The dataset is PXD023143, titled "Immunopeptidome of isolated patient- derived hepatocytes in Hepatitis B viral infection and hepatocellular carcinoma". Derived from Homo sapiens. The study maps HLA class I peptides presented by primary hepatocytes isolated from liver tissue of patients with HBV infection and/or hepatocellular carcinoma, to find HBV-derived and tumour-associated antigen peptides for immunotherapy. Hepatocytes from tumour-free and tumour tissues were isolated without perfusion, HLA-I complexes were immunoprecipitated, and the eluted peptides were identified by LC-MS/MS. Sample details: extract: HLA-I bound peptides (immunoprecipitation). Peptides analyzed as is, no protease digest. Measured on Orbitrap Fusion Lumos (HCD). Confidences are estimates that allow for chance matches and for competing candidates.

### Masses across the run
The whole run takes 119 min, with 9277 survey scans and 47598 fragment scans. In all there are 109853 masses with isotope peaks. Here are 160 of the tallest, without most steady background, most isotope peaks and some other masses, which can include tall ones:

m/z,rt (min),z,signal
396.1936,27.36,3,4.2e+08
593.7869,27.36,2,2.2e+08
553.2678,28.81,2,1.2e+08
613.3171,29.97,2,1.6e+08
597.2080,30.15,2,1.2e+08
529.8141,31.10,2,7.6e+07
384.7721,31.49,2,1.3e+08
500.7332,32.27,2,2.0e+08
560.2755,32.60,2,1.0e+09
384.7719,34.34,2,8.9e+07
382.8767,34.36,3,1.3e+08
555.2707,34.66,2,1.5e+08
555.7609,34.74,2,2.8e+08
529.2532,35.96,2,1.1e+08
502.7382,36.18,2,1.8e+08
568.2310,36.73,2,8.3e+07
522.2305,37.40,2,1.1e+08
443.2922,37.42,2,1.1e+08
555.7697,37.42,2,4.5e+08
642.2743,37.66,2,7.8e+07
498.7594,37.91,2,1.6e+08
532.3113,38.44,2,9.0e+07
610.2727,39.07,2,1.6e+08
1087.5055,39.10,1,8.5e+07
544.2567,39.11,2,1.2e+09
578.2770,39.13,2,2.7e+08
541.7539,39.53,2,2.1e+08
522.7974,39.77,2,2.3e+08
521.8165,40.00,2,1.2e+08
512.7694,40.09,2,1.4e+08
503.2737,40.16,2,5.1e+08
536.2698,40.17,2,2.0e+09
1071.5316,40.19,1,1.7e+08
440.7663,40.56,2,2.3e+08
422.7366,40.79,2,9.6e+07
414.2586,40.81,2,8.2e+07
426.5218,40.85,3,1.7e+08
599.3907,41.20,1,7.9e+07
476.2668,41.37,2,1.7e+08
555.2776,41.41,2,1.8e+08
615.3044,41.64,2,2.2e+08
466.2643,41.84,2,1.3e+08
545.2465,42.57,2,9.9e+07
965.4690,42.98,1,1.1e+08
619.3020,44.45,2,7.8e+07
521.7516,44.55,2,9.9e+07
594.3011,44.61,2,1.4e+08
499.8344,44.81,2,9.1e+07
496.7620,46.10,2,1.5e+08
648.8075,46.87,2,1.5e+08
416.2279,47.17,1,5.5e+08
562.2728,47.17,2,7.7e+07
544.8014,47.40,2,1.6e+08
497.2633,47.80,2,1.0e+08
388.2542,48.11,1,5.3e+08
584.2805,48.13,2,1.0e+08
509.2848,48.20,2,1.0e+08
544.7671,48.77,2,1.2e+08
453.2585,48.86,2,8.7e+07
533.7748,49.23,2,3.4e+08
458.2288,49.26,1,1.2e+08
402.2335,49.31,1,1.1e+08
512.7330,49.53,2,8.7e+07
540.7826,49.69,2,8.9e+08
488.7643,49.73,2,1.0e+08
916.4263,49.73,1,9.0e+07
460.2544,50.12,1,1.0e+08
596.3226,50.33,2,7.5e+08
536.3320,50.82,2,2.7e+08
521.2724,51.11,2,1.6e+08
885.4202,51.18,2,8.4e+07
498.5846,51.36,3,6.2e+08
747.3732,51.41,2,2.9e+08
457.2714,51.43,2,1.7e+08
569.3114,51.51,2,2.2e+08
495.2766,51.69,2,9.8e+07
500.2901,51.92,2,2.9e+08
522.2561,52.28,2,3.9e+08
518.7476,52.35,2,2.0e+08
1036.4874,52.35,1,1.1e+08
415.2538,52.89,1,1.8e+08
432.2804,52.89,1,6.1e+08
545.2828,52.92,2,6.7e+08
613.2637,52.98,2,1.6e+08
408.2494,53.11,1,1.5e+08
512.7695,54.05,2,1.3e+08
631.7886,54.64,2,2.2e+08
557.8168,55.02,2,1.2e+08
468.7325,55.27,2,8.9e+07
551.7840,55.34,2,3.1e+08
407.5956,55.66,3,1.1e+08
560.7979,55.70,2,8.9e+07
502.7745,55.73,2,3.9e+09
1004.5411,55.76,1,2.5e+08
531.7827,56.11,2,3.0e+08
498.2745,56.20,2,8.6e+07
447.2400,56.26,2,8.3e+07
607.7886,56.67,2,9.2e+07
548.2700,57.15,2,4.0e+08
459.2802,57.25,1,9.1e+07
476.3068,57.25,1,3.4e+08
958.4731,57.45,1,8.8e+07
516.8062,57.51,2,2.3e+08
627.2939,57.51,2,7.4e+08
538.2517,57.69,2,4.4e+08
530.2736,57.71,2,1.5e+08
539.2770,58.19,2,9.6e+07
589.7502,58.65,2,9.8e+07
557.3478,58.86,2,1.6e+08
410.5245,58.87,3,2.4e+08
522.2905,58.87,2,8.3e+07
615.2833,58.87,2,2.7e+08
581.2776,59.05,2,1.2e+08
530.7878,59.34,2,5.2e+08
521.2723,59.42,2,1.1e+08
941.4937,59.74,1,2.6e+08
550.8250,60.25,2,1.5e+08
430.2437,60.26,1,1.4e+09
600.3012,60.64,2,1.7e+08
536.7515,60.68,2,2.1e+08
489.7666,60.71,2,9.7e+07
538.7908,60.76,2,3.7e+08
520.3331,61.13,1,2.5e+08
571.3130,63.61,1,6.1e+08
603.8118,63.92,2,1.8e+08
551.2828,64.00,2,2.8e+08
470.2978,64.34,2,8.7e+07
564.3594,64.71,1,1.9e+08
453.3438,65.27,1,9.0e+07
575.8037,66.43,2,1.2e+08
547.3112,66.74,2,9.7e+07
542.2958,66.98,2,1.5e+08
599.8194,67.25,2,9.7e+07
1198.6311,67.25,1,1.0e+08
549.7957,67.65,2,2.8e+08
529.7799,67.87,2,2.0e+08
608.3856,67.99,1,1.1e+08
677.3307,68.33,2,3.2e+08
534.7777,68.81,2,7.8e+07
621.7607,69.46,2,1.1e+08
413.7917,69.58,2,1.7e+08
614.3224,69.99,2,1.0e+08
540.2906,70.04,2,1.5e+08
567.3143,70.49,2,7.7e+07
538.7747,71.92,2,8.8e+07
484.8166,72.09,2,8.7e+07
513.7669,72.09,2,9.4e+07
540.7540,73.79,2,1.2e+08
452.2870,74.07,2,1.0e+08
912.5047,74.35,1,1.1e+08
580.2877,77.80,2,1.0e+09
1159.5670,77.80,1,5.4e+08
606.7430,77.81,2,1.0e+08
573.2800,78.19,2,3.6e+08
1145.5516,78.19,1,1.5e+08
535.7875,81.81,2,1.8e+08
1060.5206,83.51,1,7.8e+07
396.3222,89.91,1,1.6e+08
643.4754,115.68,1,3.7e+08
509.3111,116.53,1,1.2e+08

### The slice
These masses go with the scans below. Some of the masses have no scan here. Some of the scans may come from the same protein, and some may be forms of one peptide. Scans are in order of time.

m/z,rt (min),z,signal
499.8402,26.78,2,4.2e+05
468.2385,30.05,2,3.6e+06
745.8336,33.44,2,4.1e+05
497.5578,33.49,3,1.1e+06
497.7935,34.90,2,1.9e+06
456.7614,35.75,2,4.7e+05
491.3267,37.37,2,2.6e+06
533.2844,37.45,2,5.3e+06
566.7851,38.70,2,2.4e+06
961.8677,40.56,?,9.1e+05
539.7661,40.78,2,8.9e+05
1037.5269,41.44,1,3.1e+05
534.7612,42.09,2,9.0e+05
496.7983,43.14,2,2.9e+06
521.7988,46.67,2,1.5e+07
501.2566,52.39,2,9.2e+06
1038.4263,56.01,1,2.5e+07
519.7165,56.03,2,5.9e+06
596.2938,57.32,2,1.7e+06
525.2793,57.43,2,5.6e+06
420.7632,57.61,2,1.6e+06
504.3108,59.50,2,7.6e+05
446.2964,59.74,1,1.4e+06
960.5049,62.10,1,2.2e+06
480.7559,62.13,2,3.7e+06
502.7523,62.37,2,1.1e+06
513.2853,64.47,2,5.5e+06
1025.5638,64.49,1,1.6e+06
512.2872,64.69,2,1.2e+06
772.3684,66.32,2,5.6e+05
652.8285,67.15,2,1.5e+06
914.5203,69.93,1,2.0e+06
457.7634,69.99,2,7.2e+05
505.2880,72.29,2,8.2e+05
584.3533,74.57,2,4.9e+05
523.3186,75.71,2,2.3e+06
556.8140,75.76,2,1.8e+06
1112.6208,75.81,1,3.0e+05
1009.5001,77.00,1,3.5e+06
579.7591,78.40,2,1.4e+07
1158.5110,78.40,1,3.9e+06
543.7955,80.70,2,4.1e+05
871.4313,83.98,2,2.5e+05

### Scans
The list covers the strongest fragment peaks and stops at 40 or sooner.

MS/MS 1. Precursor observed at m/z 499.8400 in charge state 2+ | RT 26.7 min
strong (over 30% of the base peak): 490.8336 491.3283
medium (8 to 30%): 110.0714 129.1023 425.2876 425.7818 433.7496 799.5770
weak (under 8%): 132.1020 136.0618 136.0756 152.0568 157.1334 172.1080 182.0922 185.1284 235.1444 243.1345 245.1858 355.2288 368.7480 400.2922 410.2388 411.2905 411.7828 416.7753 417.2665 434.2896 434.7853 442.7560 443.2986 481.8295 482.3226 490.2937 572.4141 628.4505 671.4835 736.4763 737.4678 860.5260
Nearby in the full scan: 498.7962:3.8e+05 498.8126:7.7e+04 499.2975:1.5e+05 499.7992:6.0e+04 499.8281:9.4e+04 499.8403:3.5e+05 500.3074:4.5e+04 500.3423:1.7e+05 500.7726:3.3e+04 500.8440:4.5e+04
Explained peaks: y1 +L 132.1020; y2 +L 245.1858; y5 +KKA 572.4141; y6 +V 671.4835; y7 +K 799.5770; y7^2 400.2922; b8^2 434.2896; b2-H2O 182.0922; b4-NH3 410.2388; b7-H2O 736.4763; b7-NH3 737.4678; b7-H2O^2 368.7480; b8-H2O^2 425.2876; b8-NH3^2 425.7818; a2 172.1080; precursor-H2O^2 490.8336; precursor-NH3^2 491.3283; AL-CO internal 157.1334; AL internal 185.1284
Hits:
- QAKVKKALL	0.99

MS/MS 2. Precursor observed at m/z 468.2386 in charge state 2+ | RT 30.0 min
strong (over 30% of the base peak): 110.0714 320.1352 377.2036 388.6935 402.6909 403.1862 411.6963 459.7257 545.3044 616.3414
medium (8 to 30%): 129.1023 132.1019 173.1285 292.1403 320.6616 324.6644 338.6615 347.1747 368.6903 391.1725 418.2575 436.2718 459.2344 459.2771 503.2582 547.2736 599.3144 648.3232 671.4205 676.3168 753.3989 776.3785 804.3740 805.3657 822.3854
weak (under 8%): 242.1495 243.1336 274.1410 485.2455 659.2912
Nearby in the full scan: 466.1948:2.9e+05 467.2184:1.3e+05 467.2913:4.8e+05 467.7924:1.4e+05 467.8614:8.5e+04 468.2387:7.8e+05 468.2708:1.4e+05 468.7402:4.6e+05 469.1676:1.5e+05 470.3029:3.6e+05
Explained peaks: y1 +L 132.1019; y4 +REQ 545.3044; y5 +A 616.3414; y6 +H 753.3989; y6^2 377.2036; b3 +[Gln->pyro-Glu]-QAH 320.1352; b4 +A 391.1725; b5 +R 547.2736; b5^2 274.1410; b6 +E 676.3168; b6^2 338.6615; b7 +Q 804.3740; b7^2 402.6909; y2-H2O 242.1495; y2-NH3 243.1336; y5-NH3 599.3144; y6-NH3^2 368.6903; b6-NH3 659.2912; a3 292.1403; a6 648.3232; a7 776.3785; precursor-H2O^2 459.2344; precursor-NH3^2 459.7257; AREQ internal 485.2455; H immonium 110.0714
Hits:
- [Gln->pyro-Glu]-QAHAREQL	0.99

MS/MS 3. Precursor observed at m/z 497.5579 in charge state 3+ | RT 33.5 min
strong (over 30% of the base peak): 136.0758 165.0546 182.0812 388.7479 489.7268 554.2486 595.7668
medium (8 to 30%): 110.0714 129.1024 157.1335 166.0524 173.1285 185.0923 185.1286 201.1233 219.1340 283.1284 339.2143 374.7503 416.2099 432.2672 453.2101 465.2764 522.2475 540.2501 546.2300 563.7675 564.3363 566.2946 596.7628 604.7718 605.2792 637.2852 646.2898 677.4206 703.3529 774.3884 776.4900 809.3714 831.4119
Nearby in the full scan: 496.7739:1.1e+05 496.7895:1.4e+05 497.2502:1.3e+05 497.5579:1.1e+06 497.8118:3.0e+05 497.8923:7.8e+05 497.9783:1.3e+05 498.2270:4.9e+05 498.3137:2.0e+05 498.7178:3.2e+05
Explained peaks: y1 +Y 182.0812; y2 +T 283.1284; b2 +VT 201.1233; b4 +DH 453.2101; b5 +I 566.2946; b6 +H 703.3529; b7 +A 774.3884; b8 +G 831.4119; b8^2 416.2099; b9^2 +M[Oxidation] 489.7268; b10^2 +E 554.2486; b11^2 +T 604.7718; b11-H2O^2 595.7668; b12-H2O^2 646.2898; a2 173.1285; H immonium 110.0714; Y immonium 136.0758; b11^2+i 605.2792
Hits:
- VTDHIHAGM[Oxidation]ETTY	0.99

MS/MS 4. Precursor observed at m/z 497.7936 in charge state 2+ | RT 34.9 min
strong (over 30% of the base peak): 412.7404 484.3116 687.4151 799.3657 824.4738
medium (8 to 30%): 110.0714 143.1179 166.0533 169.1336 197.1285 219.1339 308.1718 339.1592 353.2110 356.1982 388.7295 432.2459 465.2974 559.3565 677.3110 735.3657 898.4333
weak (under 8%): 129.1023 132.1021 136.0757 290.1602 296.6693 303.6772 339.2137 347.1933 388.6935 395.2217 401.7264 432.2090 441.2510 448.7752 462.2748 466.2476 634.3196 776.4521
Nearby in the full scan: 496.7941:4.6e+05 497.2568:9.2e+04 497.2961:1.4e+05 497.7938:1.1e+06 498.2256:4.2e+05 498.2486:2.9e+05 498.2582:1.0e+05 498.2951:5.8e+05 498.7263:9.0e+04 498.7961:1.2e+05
Explained peaks: y1 +L 132.1021; y2 +S 219.1339; y5 +RIA 559.3565; y6 +Q 687.4151; y7 +H 824.4738; y7^2 412.7404; y8^2 +V 462.2748; b3 +AVH 308.1718; b5^2 +QR 296.6693; b6^2 +I 353.2110; b7 +A 776.4521; b7^2 388.7295; b8^2 +S 432.2459; b3-H2O 290.1602; a2 143.1179; H immonium 110.0714
Hits:
- AVHQRIASL	0.99

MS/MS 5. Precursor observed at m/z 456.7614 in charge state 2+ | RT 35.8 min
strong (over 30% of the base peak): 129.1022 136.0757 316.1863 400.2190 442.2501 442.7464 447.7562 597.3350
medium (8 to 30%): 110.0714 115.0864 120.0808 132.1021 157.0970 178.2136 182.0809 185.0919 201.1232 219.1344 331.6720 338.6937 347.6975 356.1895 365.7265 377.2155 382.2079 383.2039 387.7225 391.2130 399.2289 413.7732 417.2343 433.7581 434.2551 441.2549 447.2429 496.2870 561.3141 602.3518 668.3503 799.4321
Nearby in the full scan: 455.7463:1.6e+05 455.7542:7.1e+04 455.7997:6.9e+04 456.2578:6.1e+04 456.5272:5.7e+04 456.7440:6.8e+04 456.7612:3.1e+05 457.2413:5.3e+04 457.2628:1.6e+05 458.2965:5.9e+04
Explained peaks: y1 +L 132.1021; y2 +S 219.1344; y3 +P 316.1863; y4 +T 417.2343; y6 +GK 602.3518; y7^2 +K 365.7265; b5 496.2870; b6 +T 597.3350; b7^2 +P 347.6975; b8^2 +S 391.2130; y2-H2O 201.1232; b7-H2O^2 338.6937; b8-H2O^2 382.2079; precursor-H2O^2 447.7562
Hits:
- [Gln->pyro-Glu]-QAKGKTPSL	0.99

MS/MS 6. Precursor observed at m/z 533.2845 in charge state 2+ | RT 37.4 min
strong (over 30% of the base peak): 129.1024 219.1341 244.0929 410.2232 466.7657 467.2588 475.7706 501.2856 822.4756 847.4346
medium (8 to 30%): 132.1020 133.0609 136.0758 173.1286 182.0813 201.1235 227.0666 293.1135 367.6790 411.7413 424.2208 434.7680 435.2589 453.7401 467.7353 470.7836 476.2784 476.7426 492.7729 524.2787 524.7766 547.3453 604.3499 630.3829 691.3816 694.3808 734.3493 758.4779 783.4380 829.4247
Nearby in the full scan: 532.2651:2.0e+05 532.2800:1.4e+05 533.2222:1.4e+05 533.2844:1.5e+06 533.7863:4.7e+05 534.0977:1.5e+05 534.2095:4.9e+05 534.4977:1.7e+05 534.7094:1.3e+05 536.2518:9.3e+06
Explained peaks: y1 +L 132.1020; y2 +S 219.1341; y5 +KSI 547.3453; y6 +M[Oxidation] 694.3808; y7 +K 822.4756; y7^2 411.7413; y8^2 +Q 475.7706; b2 +DQ 244.0929; b6 734.3493; b6^2 367.6790; b7 +I 847.4346; b7^2 424.2208; b8^2 +S 467.7353; y2-H2O 201.1235; y6-CH4SO 630.3829; y7-CH4SO 758.4779; y8-H2O^2 466.7657; y8-NH3^2 467.2588; b2-NH3 227.0666; b7-CH4SO 783.4380; b7-H2O 829.4247; precursor-CH4SO^2 501.2856; precursor-H2O^2 524.2787; precursor-NH3^2 524.7766
Hits:
- DQKM[Oxidation]KSISL	0.99

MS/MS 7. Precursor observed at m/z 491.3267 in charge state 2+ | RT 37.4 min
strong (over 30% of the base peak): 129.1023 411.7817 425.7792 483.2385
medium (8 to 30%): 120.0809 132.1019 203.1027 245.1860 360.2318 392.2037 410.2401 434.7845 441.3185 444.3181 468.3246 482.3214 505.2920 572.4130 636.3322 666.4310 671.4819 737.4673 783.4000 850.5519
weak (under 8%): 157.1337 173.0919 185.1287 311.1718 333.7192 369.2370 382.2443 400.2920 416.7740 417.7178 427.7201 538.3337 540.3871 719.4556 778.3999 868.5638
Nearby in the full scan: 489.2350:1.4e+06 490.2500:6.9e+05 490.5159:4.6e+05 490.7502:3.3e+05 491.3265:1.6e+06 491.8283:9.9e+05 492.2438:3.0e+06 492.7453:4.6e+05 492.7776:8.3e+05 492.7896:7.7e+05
Against scan 1, the neutral mass is about 17.03 Da lighter. Recurring here: scan 1's y1, y2, y5, y6 and y7^2. Moved by the same mass, divided by the ion's charge: that scan's b8^2 to 425.7792.
Explained peaks: y1 +L 132.1019; y2 +L 245.1860; y4 +KA 444.3181; y5 +K 572.4130; y6 +V 671.4819; y7^2 +K 400.2920; b3 +[Gln->pyro-Glu]-QAK 311.1718; b4 +V 410.2401; b5 +K 538.3337; b6 +K 666.4310; b6^2 333.7192; b7 +A 737.4673; b7^2 369.2370; b8 +L 850.5519; b8^2 425.7792; b7-H2O 719.4556; b7-H2O^2 360.2318; b8-H2O^2 416.7740; a4 382.2443; precursor-H2O^2 482.3214; AL-CO internal 157.1337; AL internal 185.1287; KKAL internal 441.3185
Hits:
- [Gln->pyro-Glu]-QAKVKKALL	0.99

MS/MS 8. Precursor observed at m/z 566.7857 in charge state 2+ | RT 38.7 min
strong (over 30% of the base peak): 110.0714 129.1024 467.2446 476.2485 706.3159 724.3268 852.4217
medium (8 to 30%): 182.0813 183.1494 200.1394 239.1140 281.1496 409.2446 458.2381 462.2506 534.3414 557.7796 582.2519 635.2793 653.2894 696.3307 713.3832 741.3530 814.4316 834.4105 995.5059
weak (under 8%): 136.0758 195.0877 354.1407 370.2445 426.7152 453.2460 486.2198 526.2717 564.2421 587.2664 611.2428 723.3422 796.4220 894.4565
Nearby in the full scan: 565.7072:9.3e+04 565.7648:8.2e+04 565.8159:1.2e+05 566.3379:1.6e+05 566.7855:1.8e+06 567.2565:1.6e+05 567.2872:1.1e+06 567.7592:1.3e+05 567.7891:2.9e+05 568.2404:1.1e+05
Explained peaks: y1 +Y 182.0813; y2 +V 281.1496; y3 +K 409.2446; y8 894.4565; y9 +T 995.5059; b2 +HT 239.1140; b3 +D 354.1407; b5 +ID 582.2519; b6 +A 653.2894; b7 +A 724.3268; b8 +K 852.4217; b8^2 426.7152; b9^2 +V 476.2485; b5-H2O 564.2421; b6-H2O 635.2793; b7-H2O 706.3159; b8-H2O 834.4105; b9-H2O^2 467.2446; a7 696.3307; precursor-H2O^2 557.7796; AK internal 200.1394; AAKV internal 370.2445; H immonium 110.0714; Y immonium 136.0758
Hits:
- HTDIDAAKVY	0.99

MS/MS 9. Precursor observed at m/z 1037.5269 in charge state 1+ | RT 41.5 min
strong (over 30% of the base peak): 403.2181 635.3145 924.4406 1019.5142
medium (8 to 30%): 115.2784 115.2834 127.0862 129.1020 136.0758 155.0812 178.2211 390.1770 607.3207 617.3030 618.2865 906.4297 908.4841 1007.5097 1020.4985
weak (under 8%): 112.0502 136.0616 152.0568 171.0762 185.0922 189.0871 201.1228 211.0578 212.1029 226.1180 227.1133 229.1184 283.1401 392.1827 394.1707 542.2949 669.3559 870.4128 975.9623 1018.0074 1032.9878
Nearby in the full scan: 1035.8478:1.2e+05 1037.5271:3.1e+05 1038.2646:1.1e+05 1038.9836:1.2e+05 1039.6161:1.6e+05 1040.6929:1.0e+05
Explained peaks: y4 403.2181; y8 908.4841; b2 +EV 229.1184; b3 +Y 392.1827; b5 +SR 635.3145; b8 +PSS 906.4297; y5-NH3 542.2949; b5-H2O 617.3030; b5-NH3 618.2865; a2 201.1228; a5 607.3207; precursor-H2O 1019.5142; precursor-NH3 1020.4985; PS internal 185.0922; Y immonium 136.0758
Hits:
- EVYSRPSSL	0.98

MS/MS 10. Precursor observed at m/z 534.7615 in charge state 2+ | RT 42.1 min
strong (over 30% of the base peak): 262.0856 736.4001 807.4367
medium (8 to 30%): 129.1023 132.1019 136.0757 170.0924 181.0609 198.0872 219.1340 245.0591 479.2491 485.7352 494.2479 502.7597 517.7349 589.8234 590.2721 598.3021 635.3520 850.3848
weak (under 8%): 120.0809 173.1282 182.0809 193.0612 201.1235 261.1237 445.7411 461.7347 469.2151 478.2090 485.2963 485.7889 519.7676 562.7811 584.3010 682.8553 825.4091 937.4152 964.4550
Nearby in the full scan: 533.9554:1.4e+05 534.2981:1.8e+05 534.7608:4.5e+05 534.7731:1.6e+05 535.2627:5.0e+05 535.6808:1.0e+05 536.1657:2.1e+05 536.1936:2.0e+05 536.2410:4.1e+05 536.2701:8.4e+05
Explained peaks: y1 +I 132.1019; y2 +S 219.1340; y4 +PY 479.2491; y5 +R 635.3520; y6 +T 736.4001; y7 +A 807.4367; b2 +NM[Oxidation] 262.0856; b5 +ATR 590.2721; b7 +PY 850.3848; b8 +S 937.4152; b8^2 469.2151; y2-H2O 201.1235; b2-CH4SO 198.0872; b2-NH3 245.0591; precursor-CH4SO^2 502.7597; PY internal 261.1237; Y immonium 136.0757
Hits:
- NM[Oxidation]ATRPYSI	0.99

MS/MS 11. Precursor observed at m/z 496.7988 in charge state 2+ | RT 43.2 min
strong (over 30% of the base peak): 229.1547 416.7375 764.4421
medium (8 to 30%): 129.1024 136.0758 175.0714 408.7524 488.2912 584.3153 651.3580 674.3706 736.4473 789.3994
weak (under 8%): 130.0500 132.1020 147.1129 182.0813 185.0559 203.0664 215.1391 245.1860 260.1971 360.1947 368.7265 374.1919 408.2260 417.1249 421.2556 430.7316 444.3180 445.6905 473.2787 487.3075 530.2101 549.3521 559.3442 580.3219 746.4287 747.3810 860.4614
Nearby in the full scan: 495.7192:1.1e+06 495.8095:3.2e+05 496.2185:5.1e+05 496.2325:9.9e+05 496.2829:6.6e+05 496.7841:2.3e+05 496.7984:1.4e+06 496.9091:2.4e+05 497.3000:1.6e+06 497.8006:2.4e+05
Explained peaks: y1 +L 132.1020; y2 +P 229.1547; b5 580.3219; b6 +A 651.3580; b7 +I 764.4421; b7-H2O 746.4287; a7 736.4473; VHAI internal 421.2556
Hits:
- TNKVHAIPL	0.99

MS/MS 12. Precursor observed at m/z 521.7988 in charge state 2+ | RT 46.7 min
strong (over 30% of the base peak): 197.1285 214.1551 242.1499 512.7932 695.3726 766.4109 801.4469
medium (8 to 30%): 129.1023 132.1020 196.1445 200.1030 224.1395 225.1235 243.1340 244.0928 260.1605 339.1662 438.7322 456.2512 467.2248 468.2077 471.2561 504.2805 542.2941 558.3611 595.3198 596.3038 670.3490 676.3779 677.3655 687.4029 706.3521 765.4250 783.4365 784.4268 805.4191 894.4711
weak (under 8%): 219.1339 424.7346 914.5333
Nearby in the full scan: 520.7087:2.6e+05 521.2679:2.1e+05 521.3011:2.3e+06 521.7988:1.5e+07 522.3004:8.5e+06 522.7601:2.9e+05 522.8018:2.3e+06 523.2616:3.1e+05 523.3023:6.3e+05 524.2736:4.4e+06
Explained peaks: y1 +L 132.1020; y2 +Q 260.1605; y5 +KVA 558.3611; y6 +E 687.4029; y7 +N 801.4469; y8 +L 914.5333; b2 +QL 242.1499; b7 783.4365; b8^2 +Q 456.2512; y2-NH3 243.1340; y7-NH3 784.4268; b2-H2O 224.1395; b2-NH3 225.1235; b3-NH3 339.1662; b4-H2O 467.2248; b4-NH3 468.2077; b5-H2O 595.3198; b5-NH3 596.3038; b6-NH3 695.3726; b7-H2O 765.4250; b7-NH3 766.4109; b8-NH3 894.4711; a2 214.1551; precursor-H2O^2 512.7932; AQ internal 200.1030; NE internal 244.0928; NEKV internal 471.2561
Hits:
- QLNEKVAQL	0.99

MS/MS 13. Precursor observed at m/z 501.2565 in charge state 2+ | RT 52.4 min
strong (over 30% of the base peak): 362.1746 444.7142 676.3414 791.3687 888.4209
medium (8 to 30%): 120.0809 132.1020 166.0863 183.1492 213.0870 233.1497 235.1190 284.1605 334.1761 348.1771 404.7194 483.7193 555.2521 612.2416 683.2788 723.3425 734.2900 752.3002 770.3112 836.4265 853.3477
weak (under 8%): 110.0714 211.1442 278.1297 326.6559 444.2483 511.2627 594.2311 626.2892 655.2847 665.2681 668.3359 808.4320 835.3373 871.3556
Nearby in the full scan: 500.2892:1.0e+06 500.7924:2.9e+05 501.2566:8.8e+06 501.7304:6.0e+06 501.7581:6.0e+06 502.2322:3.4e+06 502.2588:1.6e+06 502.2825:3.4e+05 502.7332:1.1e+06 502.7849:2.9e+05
Explained peaks: y1 +F 166.0863; y3 +PA 334.1761; y6 +ARD 676.3414; y7 +D 791.3687; y8 +P 888.4209; y8^2 444.7142; b2 +LP 211.1442; b6 668.3359; b8 +PA 836.4265; a2 183.1492; a8 808.4320; PD internal 213.0870; PDARD internal 555.2521; F immonium 120.0809
Hits:
- LPDARDPAF	0.99

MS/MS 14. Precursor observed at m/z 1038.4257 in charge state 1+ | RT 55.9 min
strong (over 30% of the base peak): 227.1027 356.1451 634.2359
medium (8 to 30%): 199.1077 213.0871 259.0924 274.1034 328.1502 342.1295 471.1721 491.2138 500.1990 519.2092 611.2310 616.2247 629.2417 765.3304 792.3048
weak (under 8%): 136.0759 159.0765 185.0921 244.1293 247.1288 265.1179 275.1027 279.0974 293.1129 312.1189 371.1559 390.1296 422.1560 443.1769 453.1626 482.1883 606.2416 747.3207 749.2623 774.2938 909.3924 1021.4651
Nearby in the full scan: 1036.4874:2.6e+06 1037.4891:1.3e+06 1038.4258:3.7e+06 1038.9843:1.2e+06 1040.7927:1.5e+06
Explained peaks: y2 +DL 247.1288; y6 765.3304; b2 +SA 159.0765; b3 +D 274.1034; b4 +P 371.1559; b5 +E 500.1990; b6 +E 629.2417; b7 +Y 792.3048; y6-H2O 747.3207; b5-H2O 482.1883; b6-H2O 611.2310; b7-H2O 774.2938; DPE internal 342.1295; PEE internal 356.1451; EEY internal 422.1560; DPEE internal 471.1721; PEEY internal 519.2092; PEEYD internal 634.2359; Y immonium 136.0759
Hits:
- SADPEEYDL	0.99

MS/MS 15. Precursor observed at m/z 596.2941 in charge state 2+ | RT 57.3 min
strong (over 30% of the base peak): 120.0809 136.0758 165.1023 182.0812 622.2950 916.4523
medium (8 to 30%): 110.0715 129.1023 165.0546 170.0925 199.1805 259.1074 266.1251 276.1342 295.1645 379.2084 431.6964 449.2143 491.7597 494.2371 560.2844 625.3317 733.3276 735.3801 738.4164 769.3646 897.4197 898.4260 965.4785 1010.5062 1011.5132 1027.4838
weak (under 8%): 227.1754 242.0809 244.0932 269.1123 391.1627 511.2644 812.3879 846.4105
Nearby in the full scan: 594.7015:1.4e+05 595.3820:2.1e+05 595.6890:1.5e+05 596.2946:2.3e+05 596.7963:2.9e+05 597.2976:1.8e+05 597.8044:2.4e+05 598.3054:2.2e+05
Explained peaks: y1 +Y 182.0812; y2 +L 295.1645; y4 +HQ 560.2844; y7 +DQL 916.4523; b2 +FQ 276.1342; b3 +D 391.1627; b6 +QLH 769.3646; b7 +Q 897.4197; b7^2 449.2143; b8 +L 1010.5062; y8-NH3 1027.4838; b2-NH3 259.1074; QD internal 244.0932; HQ internal 266.1251; QLH internal 379.2084; DQLH internal 494.2371; H immonium 110.0715; F immonium 120.0809; Y immonium 136.0758
Hits:
- FQDQLHQLY	0.99

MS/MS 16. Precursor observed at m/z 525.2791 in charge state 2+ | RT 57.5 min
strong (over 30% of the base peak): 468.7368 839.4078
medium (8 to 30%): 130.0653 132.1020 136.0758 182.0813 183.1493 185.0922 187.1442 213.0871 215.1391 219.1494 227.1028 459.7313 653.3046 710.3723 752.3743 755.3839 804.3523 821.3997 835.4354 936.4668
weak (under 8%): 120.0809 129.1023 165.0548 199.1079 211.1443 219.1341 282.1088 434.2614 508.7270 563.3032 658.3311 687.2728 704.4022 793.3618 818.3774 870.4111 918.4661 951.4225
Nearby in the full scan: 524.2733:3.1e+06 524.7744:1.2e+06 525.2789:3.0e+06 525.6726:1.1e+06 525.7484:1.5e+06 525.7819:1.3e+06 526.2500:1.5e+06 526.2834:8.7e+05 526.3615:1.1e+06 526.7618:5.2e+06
Explained peaks: y1 +L 132.1020; y2 +S 219.1341; y4 +KS 434.2614; y5 +E 563.3032; y6 +F 710.3723; y7 +E 839.4078; y8 +P 936.4668; y8^2 468.7368; b2 +LP 211.1443; b8 918.4661; b8^2 459.7313; y7-H2O 821.3997; a2 183.1493; PE-CO internal 199.1079; PE internal 227.1028; F immonium 120.0809
Hits:
- LPEFEKSSL	0.99

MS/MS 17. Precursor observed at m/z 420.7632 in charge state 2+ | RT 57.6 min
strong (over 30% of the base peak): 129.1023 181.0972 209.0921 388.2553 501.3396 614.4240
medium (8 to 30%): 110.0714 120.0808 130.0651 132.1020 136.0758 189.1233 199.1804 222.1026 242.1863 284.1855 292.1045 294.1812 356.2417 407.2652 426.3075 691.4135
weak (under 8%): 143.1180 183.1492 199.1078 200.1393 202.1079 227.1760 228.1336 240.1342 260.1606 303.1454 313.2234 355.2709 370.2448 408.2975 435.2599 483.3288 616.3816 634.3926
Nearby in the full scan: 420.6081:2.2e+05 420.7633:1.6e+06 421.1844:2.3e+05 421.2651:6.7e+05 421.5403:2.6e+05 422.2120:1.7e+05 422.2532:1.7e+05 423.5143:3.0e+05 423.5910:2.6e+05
Explained peaks: y1 +L 132.1020; y2 +G 189.1233; y3 +A 260.1606; y4 +K 388.2553; y5 +L 501.3396; y6 +L 614.4240; y7^2 +P 356.2417; y4-H2O 370.2448; b2-H2O 209.0921; b4-H2O 435.2599; b6-H2O 634.3926; b7-H2O 691.4135; a2 199.1078; LL-CO internal 199.1804; KA internal 200.1393; LL internal 227.1760; LK internal 242.1863; LKA internal 313.2234; LLK internal 355.2709; LLKA internal 426.3075
Hits:
- EPLLKAGL	0.99

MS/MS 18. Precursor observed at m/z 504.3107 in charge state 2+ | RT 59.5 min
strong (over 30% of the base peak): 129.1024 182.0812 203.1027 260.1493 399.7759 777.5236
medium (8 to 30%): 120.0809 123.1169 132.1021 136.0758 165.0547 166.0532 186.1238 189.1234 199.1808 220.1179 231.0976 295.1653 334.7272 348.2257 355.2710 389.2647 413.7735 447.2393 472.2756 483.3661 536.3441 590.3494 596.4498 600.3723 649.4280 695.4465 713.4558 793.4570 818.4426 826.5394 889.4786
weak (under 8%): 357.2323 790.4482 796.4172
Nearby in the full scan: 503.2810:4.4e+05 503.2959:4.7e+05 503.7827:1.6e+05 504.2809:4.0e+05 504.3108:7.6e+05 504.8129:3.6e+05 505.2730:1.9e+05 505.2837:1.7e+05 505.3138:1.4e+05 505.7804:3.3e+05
Explained peaks: y1 +Y 182.0812; y2 +L 295.1653; y4 +KL 536.3441; y5 +L 649.4280; y6 +K 777.5236; y6^2 389.2647; b2 +TE 231.0976; b4 +KL 472.2756; b5 +K 600.3723; b6 +L 713.4558; b6^2 357.2323; b7 +L 826.5394; b7^2 413.7735; b6-H2O 695.4465; b6-H2O^2 348.2257; a2 203.1027; LKL internal 355.2710; KLKL internal 483.3661; Y immonium 136.0758
Hits:
- TEKLKLLY	0.90

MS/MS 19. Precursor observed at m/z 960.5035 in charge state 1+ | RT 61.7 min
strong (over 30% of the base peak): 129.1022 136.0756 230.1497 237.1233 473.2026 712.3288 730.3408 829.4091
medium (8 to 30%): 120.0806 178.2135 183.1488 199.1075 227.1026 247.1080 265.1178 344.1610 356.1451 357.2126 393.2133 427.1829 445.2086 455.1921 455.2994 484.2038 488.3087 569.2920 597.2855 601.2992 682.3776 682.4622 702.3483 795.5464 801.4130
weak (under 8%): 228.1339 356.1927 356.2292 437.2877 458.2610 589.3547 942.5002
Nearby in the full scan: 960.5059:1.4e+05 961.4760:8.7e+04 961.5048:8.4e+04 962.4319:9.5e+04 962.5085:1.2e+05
Explained peaks: y4 488.3087; y5 +T 589.3547; b4 473.2026; b5 +K 601.2992; b6 +E 730.3408; b7 +V 829.4091; b4-H2O 455.1921; b6-H2O 712.3288; a3 344.1610; a4 445.2086; a6 702.3483; a7 801.4130; precursor-H2O 942.5002; TK internal 230.1497; YT-CO internal 237.1233; YT-H2O internal 247.1080; YT internal 265.1178; KEV internal 357.2126; YTK internal 393.2133; TKEV internal 458.2610; Y immonium 136.0756
Hits:
- [Gln->pyro-Glu]-QPYTKEVL	0.99

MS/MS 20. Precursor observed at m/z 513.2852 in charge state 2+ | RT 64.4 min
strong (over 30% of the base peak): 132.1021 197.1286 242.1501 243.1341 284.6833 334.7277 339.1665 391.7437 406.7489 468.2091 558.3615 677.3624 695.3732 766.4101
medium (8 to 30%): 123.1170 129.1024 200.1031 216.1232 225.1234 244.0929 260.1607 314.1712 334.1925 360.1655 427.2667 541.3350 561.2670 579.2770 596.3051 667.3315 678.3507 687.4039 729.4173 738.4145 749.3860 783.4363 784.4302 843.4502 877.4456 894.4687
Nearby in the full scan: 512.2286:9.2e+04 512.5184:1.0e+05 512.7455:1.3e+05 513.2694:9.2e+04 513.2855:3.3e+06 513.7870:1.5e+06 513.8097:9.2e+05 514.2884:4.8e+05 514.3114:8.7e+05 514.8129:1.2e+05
Relative to scan 12, this peptide measures about 17.03 Da lighter. Shared peaks include that scan's y1, y2, y5 and y6. Shifted by that mass: that scan's b2 to 225.1234, b7 to 766.4101.
Explained peaks: y1 +L 132.1021; y2 +Q 260.1607; y5 +KVA 558.3615; y6 +E 687.4039; b2 +[Gln->pyro-Glu]-QL 225.1234; b3 +N 339.1665; b4 +E 468.2091; b5 +K 596.3051; b6 +V 695.3732; b7 +A 766.4101; b8 +Q 894.4687; y2-H2O 242.1501; y2-NH3 243.1341; y3-NH3 314.1712; y5-NH3 541.3350; y7-H2O 783.4363; b5-NH3 579.2770; b6-H2O 677.3624; b6-NH3 678.3507; b7-NH3 749.3860; b8-NH3 877.4456; a2 197.1286; a7 738.4145; AQ internal 200.1031; NE internal 244.0929; KVAQ internal 427.2667
Hits:
- [Gln->pyro-Glu]-QLNEKVAQL	0.99

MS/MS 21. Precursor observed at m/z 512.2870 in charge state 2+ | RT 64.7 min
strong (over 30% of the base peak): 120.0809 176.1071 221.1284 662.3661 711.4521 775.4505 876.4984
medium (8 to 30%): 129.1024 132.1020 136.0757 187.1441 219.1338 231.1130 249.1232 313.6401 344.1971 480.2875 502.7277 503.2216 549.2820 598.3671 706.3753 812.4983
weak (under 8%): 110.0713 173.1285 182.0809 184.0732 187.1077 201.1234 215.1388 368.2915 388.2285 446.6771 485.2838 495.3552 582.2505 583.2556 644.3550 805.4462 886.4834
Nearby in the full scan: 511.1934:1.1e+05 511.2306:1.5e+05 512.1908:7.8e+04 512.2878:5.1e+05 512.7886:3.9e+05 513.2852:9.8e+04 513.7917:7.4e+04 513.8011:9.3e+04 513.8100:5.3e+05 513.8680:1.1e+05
Explained peaks: y1 +L 132.1020; y4 +RNM[Oxidation] 549.2820; y5 +L 662.3661; y6 +I 775.4505; y6^2 388.2285; y7 +T 876.4984; b2 +FT 249.1232; y2-CH4SO 215.1388; y4-CH4SO 485.2838; y5-CH4SO 598.3671; y6-CH4SO 711.4521; y7-CH4SO 812.4983; b2-H2O 231.1130; b3-H2O 344.1971; a2 221.1284; precursor-CH4SO^2 480.2875; F immonium 120.0809
Hits:
- FTILRNM[Oxidation]L	0.99

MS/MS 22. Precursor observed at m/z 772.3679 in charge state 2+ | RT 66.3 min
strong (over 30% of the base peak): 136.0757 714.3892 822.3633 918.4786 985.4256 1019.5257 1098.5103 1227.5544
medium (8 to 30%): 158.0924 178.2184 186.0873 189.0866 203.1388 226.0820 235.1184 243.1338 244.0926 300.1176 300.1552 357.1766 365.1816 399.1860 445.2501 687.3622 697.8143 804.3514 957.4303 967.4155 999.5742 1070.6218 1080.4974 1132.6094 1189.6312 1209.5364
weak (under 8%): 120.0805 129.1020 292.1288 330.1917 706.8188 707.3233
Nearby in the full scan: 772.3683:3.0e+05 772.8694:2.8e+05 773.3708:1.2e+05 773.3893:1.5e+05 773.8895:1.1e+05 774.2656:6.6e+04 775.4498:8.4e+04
Explained peaks: y2 +AL 203.1388; b2 +HP 235.1184; b7 822.3633; b8 +Y 985.4256; b9 +L 1098.5103; b10 +E 1227.5544; b12^2 +NA 706.8188; y3-NH3 300.1552; b3-H2O 330.1917; b7-H2O 804.3514; b8-H2O 967.4155; b9-H2O 1080.4974; b10-H2O 1209.5364; b12-H2O^2 697.8143; a8 957.4303; NA-CO internal 158.0924; NA internal 186.0873; EN-H2O internal 226.0820; LE internal 243.1338; EN internal 244.0926; LEN internal 357.1766; Y immonium 136.0757; b12^2+i 707.3233
Hits:
- HPITEDEYLENAL	0.99

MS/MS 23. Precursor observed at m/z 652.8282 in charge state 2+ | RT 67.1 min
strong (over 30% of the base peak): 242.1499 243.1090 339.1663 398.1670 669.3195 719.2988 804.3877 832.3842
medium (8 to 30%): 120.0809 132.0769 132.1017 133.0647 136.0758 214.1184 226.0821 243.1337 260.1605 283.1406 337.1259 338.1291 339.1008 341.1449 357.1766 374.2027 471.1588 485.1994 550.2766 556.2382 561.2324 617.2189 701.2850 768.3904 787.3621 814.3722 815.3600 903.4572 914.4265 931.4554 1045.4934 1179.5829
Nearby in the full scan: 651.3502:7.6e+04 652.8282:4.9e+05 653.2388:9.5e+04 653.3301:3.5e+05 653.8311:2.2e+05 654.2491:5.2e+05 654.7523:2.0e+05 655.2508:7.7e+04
Explained peaks: y1 +L 132.1017; y2 +Q 260.1605; y3 +N 374.2027; b5 561.2324; b7 +SA 719.2988; b8 +L 832.3842; b9 +V 931.4554; b10 +N 1045.4934; y2-H2O 242.1499; y2-NH3 243.1337; y3-NH3 357.1766; b7-H2O 701.2850; b8-H2O 814.3722; b8-NH3 815.3600; b9-NH3 914.4265; a8 804.3877; a9 903.4572; VN internal 214.1184; NQ internal 243.1090; PAN internal 283.1406; PAND internal 398.1670; PANDS internal 485.1994; PANDSA internal 556.2382; Y immonium 136.0758
Hits:
- YPANDSALVNQL	0.99

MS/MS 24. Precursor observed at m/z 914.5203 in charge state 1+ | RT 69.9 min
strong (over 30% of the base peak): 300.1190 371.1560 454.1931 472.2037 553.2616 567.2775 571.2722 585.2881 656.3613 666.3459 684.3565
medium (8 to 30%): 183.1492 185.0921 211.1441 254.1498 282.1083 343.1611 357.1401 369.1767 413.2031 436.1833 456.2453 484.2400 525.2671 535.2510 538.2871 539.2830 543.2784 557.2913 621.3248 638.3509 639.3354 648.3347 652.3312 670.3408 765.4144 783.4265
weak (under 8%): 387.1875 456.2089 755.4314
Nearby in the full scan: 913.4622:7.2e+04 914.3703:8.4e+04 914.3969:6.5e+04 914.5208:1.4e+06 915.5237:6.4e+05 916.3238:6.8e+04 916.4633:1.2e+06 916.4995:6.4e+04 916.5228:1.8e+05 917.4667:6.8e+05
Explained peaks: b2 +LP 211.1441; b4 +SD 413.2031; b5 +A 484.2400; b6 +T 585.2881; b7 +V 684.3565; b8 +V 783.4265; b6-H2O 567.2775; b7-H2O 666.3459; b8-H2O 765.4144; a2 183.1492; a5 456.2453; a6 557.2913; a7 656.3613; a8 755.4314; PSD-H2O internal 282.1083; PSD internal 300.1190; PSDA internal 371.1560; DATV internal 387.1875; PSDAT internal 472.2037; PSDATV internal 571.2722
Hits:
- LPSDATVVL	0.95

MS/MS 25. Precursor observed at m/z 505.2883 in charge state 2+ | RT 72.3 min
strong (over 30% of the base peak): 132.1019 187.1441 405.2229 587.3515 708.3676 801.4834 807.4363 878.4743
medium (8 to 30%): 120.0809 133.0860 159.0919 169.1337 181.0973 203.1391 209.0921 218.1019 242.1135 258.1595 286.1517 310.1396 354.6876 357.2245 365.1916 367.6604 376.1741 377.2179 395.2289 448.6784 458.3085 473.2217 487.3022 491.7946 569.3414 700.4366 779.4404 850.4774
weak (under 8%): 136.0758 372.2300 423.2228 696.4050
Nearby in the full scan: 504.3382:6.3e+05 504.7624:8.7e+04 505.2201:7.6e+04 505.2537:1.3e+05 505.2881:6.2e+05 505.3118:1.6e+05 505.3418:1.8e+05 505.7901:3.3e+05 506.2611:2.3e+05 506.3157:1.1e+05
Explained peaks: y1 +L 132.1019; y2 +A 203.1391; y4 +RV 458.3085; y5 +E 587.3515; y6 +I 700.4366; y7 +T 801.4834; b2 +[Gln->pyro-Glu]-QP 209.0921; b3 +T 310.1396; b4 +I 423.2228; b6 +ER 708.3676; b6^2 354.6876; b7 +V 807.4363; b8 +A 878.4743; y5-H2O 569.3414; a2 181.0973; a4 395.2289; a7 779.4404; a8 850.4774; ER internal 286.1517; PTIERV internal 696.4050
Hits:
- [Gln->pyro-Glu]-QPTIERVAL	0.99

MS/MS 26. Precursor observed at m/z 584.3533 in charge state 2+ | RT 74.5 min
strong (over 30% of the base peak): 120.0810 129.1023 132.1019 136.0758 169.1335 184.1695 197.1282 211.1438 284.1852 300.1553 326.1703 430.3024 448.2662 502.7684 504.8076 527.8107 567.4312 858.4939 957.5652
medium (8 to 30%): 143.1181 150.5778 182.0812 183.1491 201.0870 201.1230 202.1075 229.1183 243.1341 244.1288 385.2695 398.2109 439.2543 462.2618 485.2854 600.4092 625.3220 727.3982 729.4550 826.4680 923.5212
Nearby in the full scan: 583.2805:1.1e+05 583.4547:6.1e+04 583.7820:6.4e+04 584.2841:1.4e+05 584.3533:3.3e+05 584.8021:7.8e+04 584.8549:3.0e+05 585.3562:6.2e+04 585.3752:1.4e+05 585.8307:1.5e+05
Explained peaks: y1 +L 132.1019; y4 +KGI 430.3024; y6 +AV 600.4092; y7 +E 729.4550; y8 +E 858.4939; y9 +V 957.5652; y10^2 +P 527.8107; b2 +LP 211.1438; b4 +VE 439.2543; b9 923.5212; b9^2 462.2618; a2 183.1491; EAV internal 300.1553; PVE internal 326.1703; PVEEAV internal 625.3220
Hits:
- LPVEEAVKGIL	0.99

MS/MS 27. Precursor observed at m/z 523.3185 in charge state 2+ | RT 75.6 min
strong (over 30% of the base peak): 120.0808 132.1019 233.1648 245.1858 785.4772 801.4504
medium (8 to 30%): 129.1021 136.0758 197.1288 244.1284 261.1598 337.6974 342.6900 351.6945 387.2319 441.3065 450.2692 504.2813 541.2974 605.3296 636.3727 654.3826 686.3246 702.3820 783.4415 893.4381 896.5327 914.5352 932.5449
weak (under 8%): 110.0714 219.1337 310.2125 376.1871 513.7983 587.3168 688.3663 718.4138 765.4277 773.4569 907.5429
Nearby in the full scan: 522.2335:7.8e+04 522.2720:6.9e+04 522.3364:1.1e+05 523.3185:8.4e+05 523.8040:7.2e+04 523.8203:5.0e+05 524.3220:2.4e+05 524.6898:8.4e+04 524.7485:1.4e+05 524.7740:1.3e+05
Explained peaks: y1 +L 132.1019; y2 +L 245.1858; y4 +PV 441.3065; y7 +DKT 785.4772; y8 +F 932.5449; b2 +LF 261.1598; b3 +D 376.1871; b4 +K 504.2813; b5 +T 605.3296; b6 +P 702.3820; b6^2 351.6945; b7 +V 801.4504; b8 +L 914.5352; b4-NH3^2 244.1284; b5-H2O 587.3168; b6-H2O^2 342.6900; b7-H2O 783.4415; a2 233.1648; a7 773.4569; PV internal 197.1288; PVL internal 310.2125; F immonium 120.0808
Hits:
- LFDKTPVLL	0.99

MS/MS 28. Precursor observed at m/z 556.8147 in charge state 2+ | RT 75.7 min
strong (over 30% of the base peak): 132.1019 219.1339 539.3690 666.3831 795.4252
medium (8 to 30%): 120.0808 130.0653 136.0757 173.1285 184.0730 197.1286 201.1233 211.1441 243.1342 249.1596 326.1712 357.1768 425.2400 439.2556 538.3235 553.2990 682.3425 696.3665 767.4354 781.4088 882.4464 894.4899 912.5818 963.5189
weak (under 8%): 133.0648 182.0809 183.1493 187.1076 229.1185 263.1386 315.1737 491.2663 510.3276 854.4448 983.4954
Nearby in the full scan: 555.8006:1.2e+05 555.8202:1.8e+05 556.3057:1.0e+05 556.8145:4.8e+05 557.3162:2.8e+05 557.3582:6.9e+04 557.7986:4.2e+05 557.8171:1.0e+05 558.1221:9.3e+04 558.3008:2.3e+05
Explained peaks: y1 +L 132.1019; y2 +S 219.1339; b2 +LP 211.1441; b4 +VE 439.2556; b5 +V 538.3235; b6 +Q 666.3831; b7 +E 795.4252; b8 +V 894.4899; y2-H2O 201.1233; b9-H2O 963.5189; a2 183.1493; a5 510.3276; a7 767.4354; VS internal 187.1076; PV internal 197.1286; VE internal 229.1185; PVE internal 326.1712; EVQ internal 357.1768; PVEV internal 425.2400; PVEVQ internal 553.2990; PVEVQE internal 682.3425
Hits:
- LPVEVQEVSL	0.95

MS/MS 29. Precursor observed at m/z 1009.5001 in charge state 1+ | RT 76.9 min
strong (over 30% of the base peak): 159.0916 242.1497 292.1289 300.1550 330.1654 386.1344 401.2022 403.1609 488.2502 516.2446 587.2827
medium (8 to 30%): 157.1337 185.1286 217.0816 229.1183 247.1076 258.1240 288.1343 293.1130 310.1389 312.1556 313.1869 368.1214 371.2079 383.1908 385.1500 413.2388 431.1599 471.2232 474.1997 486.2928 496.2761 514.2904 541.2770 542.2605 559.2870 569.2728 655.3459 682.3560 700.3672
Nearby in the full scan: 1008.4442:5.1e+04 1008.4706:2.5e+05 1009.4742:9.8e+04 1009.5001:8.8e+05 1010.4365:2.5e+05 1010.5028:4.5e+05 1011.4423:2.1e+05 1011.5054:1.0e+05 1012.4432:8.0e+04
Explained peaks: y2 +YQ 310.1389; b2 +TD 217.0816; b3 +W 403.1609; b4 +I 516.2446; b5 +A 587.2827; b6 +I 700.3672; y2-H2O 292.1289; b5-H2O 569.2728; b6-H2O 682.3560; a4 488.2502; a5 559.2870; WIA internal 371.2079; W immonium 159.0916
Hits:
- TDWIAIYQ	0.70
- WTDLALQY	0.20

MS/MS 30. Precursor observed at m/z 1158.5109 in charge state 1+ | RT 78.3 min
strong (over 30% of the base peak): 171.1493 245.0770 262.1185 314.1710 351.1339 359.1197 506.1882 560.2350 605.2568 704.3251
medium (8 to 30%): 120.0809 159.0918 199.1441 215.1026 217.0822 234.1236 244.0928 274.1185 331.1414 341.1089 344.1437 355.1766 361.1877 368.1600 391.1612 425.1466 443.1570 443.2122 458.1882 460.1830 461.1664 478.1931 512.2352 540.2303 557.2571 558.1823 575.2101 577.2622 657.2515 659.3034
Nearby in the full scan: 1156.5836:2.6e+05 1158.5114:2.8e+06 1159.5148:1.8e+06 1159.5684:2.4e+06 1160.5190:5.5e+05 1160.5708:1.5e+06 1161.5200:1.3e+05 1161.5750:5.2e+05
Explained peaks: y2 +WY 368.1600; b2 +VV 199.1441; b3 +D 314.1710; b4 +E 443.2122; b5 +N 557.2571; b6 +F 704.3251; b5-NH3 540.2303; a2 171.1493; DEN-H2O internal 341.1089; VDE internal 344.1437; DEN internal 359.1197; ENF internal 391.1612; VDEN internal 458.1882; ENFS internal 478.1931; DENF internal 506.1882; F immonium 120.0809; W immonium 159.0918
Hits:
- VVDENFSWY	0.99

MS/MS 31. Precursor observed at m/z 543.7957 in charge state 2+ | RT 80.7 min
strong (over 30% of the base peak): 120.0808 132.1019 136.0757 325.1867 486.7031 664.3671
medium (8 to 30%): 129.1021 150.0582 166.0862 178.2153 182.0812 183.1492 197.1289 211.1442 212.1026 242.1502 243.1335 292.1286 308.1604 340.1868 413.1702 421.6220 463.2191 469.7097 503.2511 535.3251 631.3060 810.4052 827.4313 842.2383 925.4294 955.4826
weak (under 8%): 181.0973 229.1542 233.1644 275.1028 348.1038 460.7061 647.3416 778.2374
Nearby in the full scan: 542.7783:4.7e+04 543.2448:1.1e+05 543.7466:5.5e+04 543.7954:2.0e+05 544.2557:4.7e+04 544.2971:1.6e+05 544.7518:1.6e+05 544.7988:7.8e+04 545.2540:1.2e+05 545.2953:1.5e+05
Explained peaks: y1 +L 132.1019; b2 +NP 212.1026; b3 +L 325.1867; b5 +PI 535.3251; b6 +E 664.3671; b7 +Y 827.4313; b8 +Q 955.4826; y2-H2O 242.1502; y2-NH3 243.1335; b3-NH3 308.1604; b6-NH3 647.3416; b7-NH3 810.4052; PL-CO internal 183.1492; PL internal 211.1442; YQ internal 292.1286; PIE internal 340.1868; PIEY internal 503.2511; PIEYQ internal 631.3060; Y immonium 136.0757
Hits:
- NPLPIEYQL	0.99

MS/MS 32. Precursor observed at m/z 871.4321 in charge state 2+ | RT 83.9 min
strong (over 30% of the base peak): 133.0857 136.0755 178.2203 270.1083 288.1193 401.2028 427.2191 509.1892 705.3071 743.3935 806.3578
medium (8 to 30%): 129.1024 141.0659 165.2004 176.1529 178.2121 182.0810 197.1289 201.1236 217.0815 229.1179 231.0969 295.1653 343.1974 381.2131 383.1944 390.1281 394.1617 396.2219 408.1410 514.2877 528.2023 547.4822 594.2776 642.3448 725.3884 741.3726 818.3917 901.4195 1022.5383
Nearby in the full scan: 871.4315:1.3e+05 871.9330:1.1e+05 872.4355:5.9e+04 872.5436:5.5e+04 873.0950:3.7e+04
Explained peaks: y1 +Y 182.0810; y2 +L 295.1653; b3 +ASE 288.1193; b4 +I 401.2028; b5 +L 514.2877; b6 +Q 642.3448; b7 +T 743.3935; b2-H2O 141.0659; b3-H2O 270.1083; b4-H2O 383.1944; b7-H2O 725.3884; LQT internal 343.1974; EYD-H2O internal 390.1281; TEY internal 394.1617; EYD internal 408.1410; PVTE internal 427.2191; TEYD internal 509.1892; PVTEYD internal 705.3071; Y immonium 136.0755
Hits:
- ASEILQTPVTEYDLY	0.99

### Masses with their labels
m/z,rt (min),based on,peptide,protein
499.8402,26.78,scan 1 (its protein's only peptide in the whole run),QAKVKKALL,CHMP1A (rests on one peptide)
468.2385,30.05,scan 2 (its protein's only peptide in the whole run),[Gln->pyro-Glu]-QAHAREQL,HAO2 (rests on one peptide)
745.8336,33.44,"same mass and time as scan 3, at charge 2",VTDHIHAGM[Oxidation]ETTY,CP
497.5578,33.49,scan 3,VTDHIHAGM[Oxidation]ETTY,CP
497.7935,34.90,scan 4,AVHQRIASL,RPRD1A
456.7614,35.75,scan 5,[Gln->pyro-Glu]-QAKGKTPSL,STAT2
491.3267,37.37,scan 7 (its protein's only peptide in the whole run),[Gln->pyro-Glu]-QAKVKKALL,CHMP1A (rests on one peptide)
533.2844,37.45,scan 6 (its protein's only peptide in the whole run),DQKM[Oxidation]KSISL,UTP20 (rests on one peptide)
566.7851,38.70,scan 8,HTDIDAAKVY,POR
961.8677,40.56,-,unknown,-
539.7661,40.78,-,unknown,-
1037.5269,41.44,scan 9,EVYSRPSSL,TBC1D9
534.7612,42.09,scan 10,NM[Oxidation]ATRPYSI,CP
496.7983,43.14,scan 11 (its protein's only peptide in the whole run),TNKVHAIPL,GNB2 (or a close relative) (rests on one peptide)
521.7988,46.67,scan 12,QLNEKVAQL,CYP51A1
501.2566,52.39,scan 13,LPDARDPAF,LAMP1
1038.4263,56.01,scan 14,SADPEEYDL,POR
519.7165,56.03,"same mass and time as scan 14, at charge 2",SADPEEYDL,POR
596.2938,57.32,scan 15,FQDQLHQLY,STAT2
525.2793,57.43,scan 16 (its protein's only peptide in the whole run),LPEFEKSSL,TMEM131 (rests on one peptide)
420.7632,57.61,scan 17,EPLLKAGL,STAT2
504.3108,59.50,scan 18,TEKLKLLY,TBC1D9
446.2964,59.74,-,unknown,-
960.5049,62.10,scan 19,[Gln->pyro-Glu]-QPYTKEVL,STAT2
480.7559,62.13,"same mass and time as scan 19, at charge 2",[Gln->pyro-Glu]-QPYTKEVL,STAT2
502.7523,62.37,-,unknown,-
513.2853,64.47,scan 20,[Gln->pyro-Glu]-QLNEKVAQL,CYP51A1
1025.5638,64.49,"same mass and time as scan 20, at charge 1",[Gln->pyro-Glu]-QLNEKVAQL,CYP51A1
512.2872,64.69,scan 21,FTILRNM[Oxidation]L,SEPTIN7
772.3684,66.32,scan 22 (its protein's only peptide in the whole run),HPITEDEYLENAL,GBP6 (or a close relative) (rests on one peptide)
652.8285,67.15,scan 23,YPANDSALVNQL,POR
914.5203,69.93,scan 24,LPSDATVVL,LAMP1
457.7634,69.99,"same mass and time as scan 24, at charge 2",LPSDATVVL,LAMP1
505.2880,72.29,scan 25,[Gln->pyro-Glu]-QPTIERVAL,WDR43
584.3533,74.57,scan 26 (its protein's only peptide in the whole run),LPVEEAVKGIL,COPS8 (rests on one peptide)
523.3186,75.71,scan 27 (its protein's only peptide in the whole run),LFDKTPVLL,MYORG (rests on one peptide)
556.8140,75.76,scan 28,LPVEVQEVSL,RPRD1A
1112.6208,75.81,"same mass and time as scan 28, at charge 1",LPVEVQEVSL,RPRD1A
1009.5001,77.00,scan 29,TDWIAIYQ (uncertain),-
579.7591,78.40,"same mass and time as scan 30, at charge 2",VVDENFSWY,CP
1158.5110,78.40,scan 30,VVDENFSWY,CP
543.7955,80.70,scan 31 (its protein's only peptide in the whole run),NPLPIEYQL,SPIRE1 (rests on one peptide)
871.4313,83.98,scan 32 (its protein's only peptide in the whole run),ASEILQTPVTEYDLY,UGT1A9 (rests on one peptide)

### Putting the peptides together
- Scans 3, 10 and 30: 3 peptides of Ceruloplasmin (CP, P00450). These scans cover residues 223-231, 826-834 and 1042-1054 of its 1065 residues.
- Scans 4 and 28: 2 peptides of Regulation of nuclear pre-mRNA domain-containing protein 1A (RPRD1A, Q96P16). These scans cover residues 182-199 of its 312 residues.
- Scans 5, 15, 17 and 19: 4 peptides of Signal transducer and activator of transcription 2 (STAT2, P52630). These scans cover residues 14-22, 180-188, 629-636 and 738-745 of its 851 residues.
- Scans 8, 14 and 23: 3 peptides of NADPH--cytochrome P450 reductase (POR, P16435). These scans cover residues 111-119, 250-259 and 323-334 of its 677 residues.
- Scans 9 and 18: 2 peptides of TBC1 domain family member 9 (TBC1D9, Q6ZT07). These scans cover residues 422-430 and 924-931 of its 1266 residues.
- Scans 13 and 24: 2 peptides of Lysosome-associated membrane glycoprotein 1 (LAMP1, P11279). These scans cover residues 67-75 and 310-318 of its 417 residues.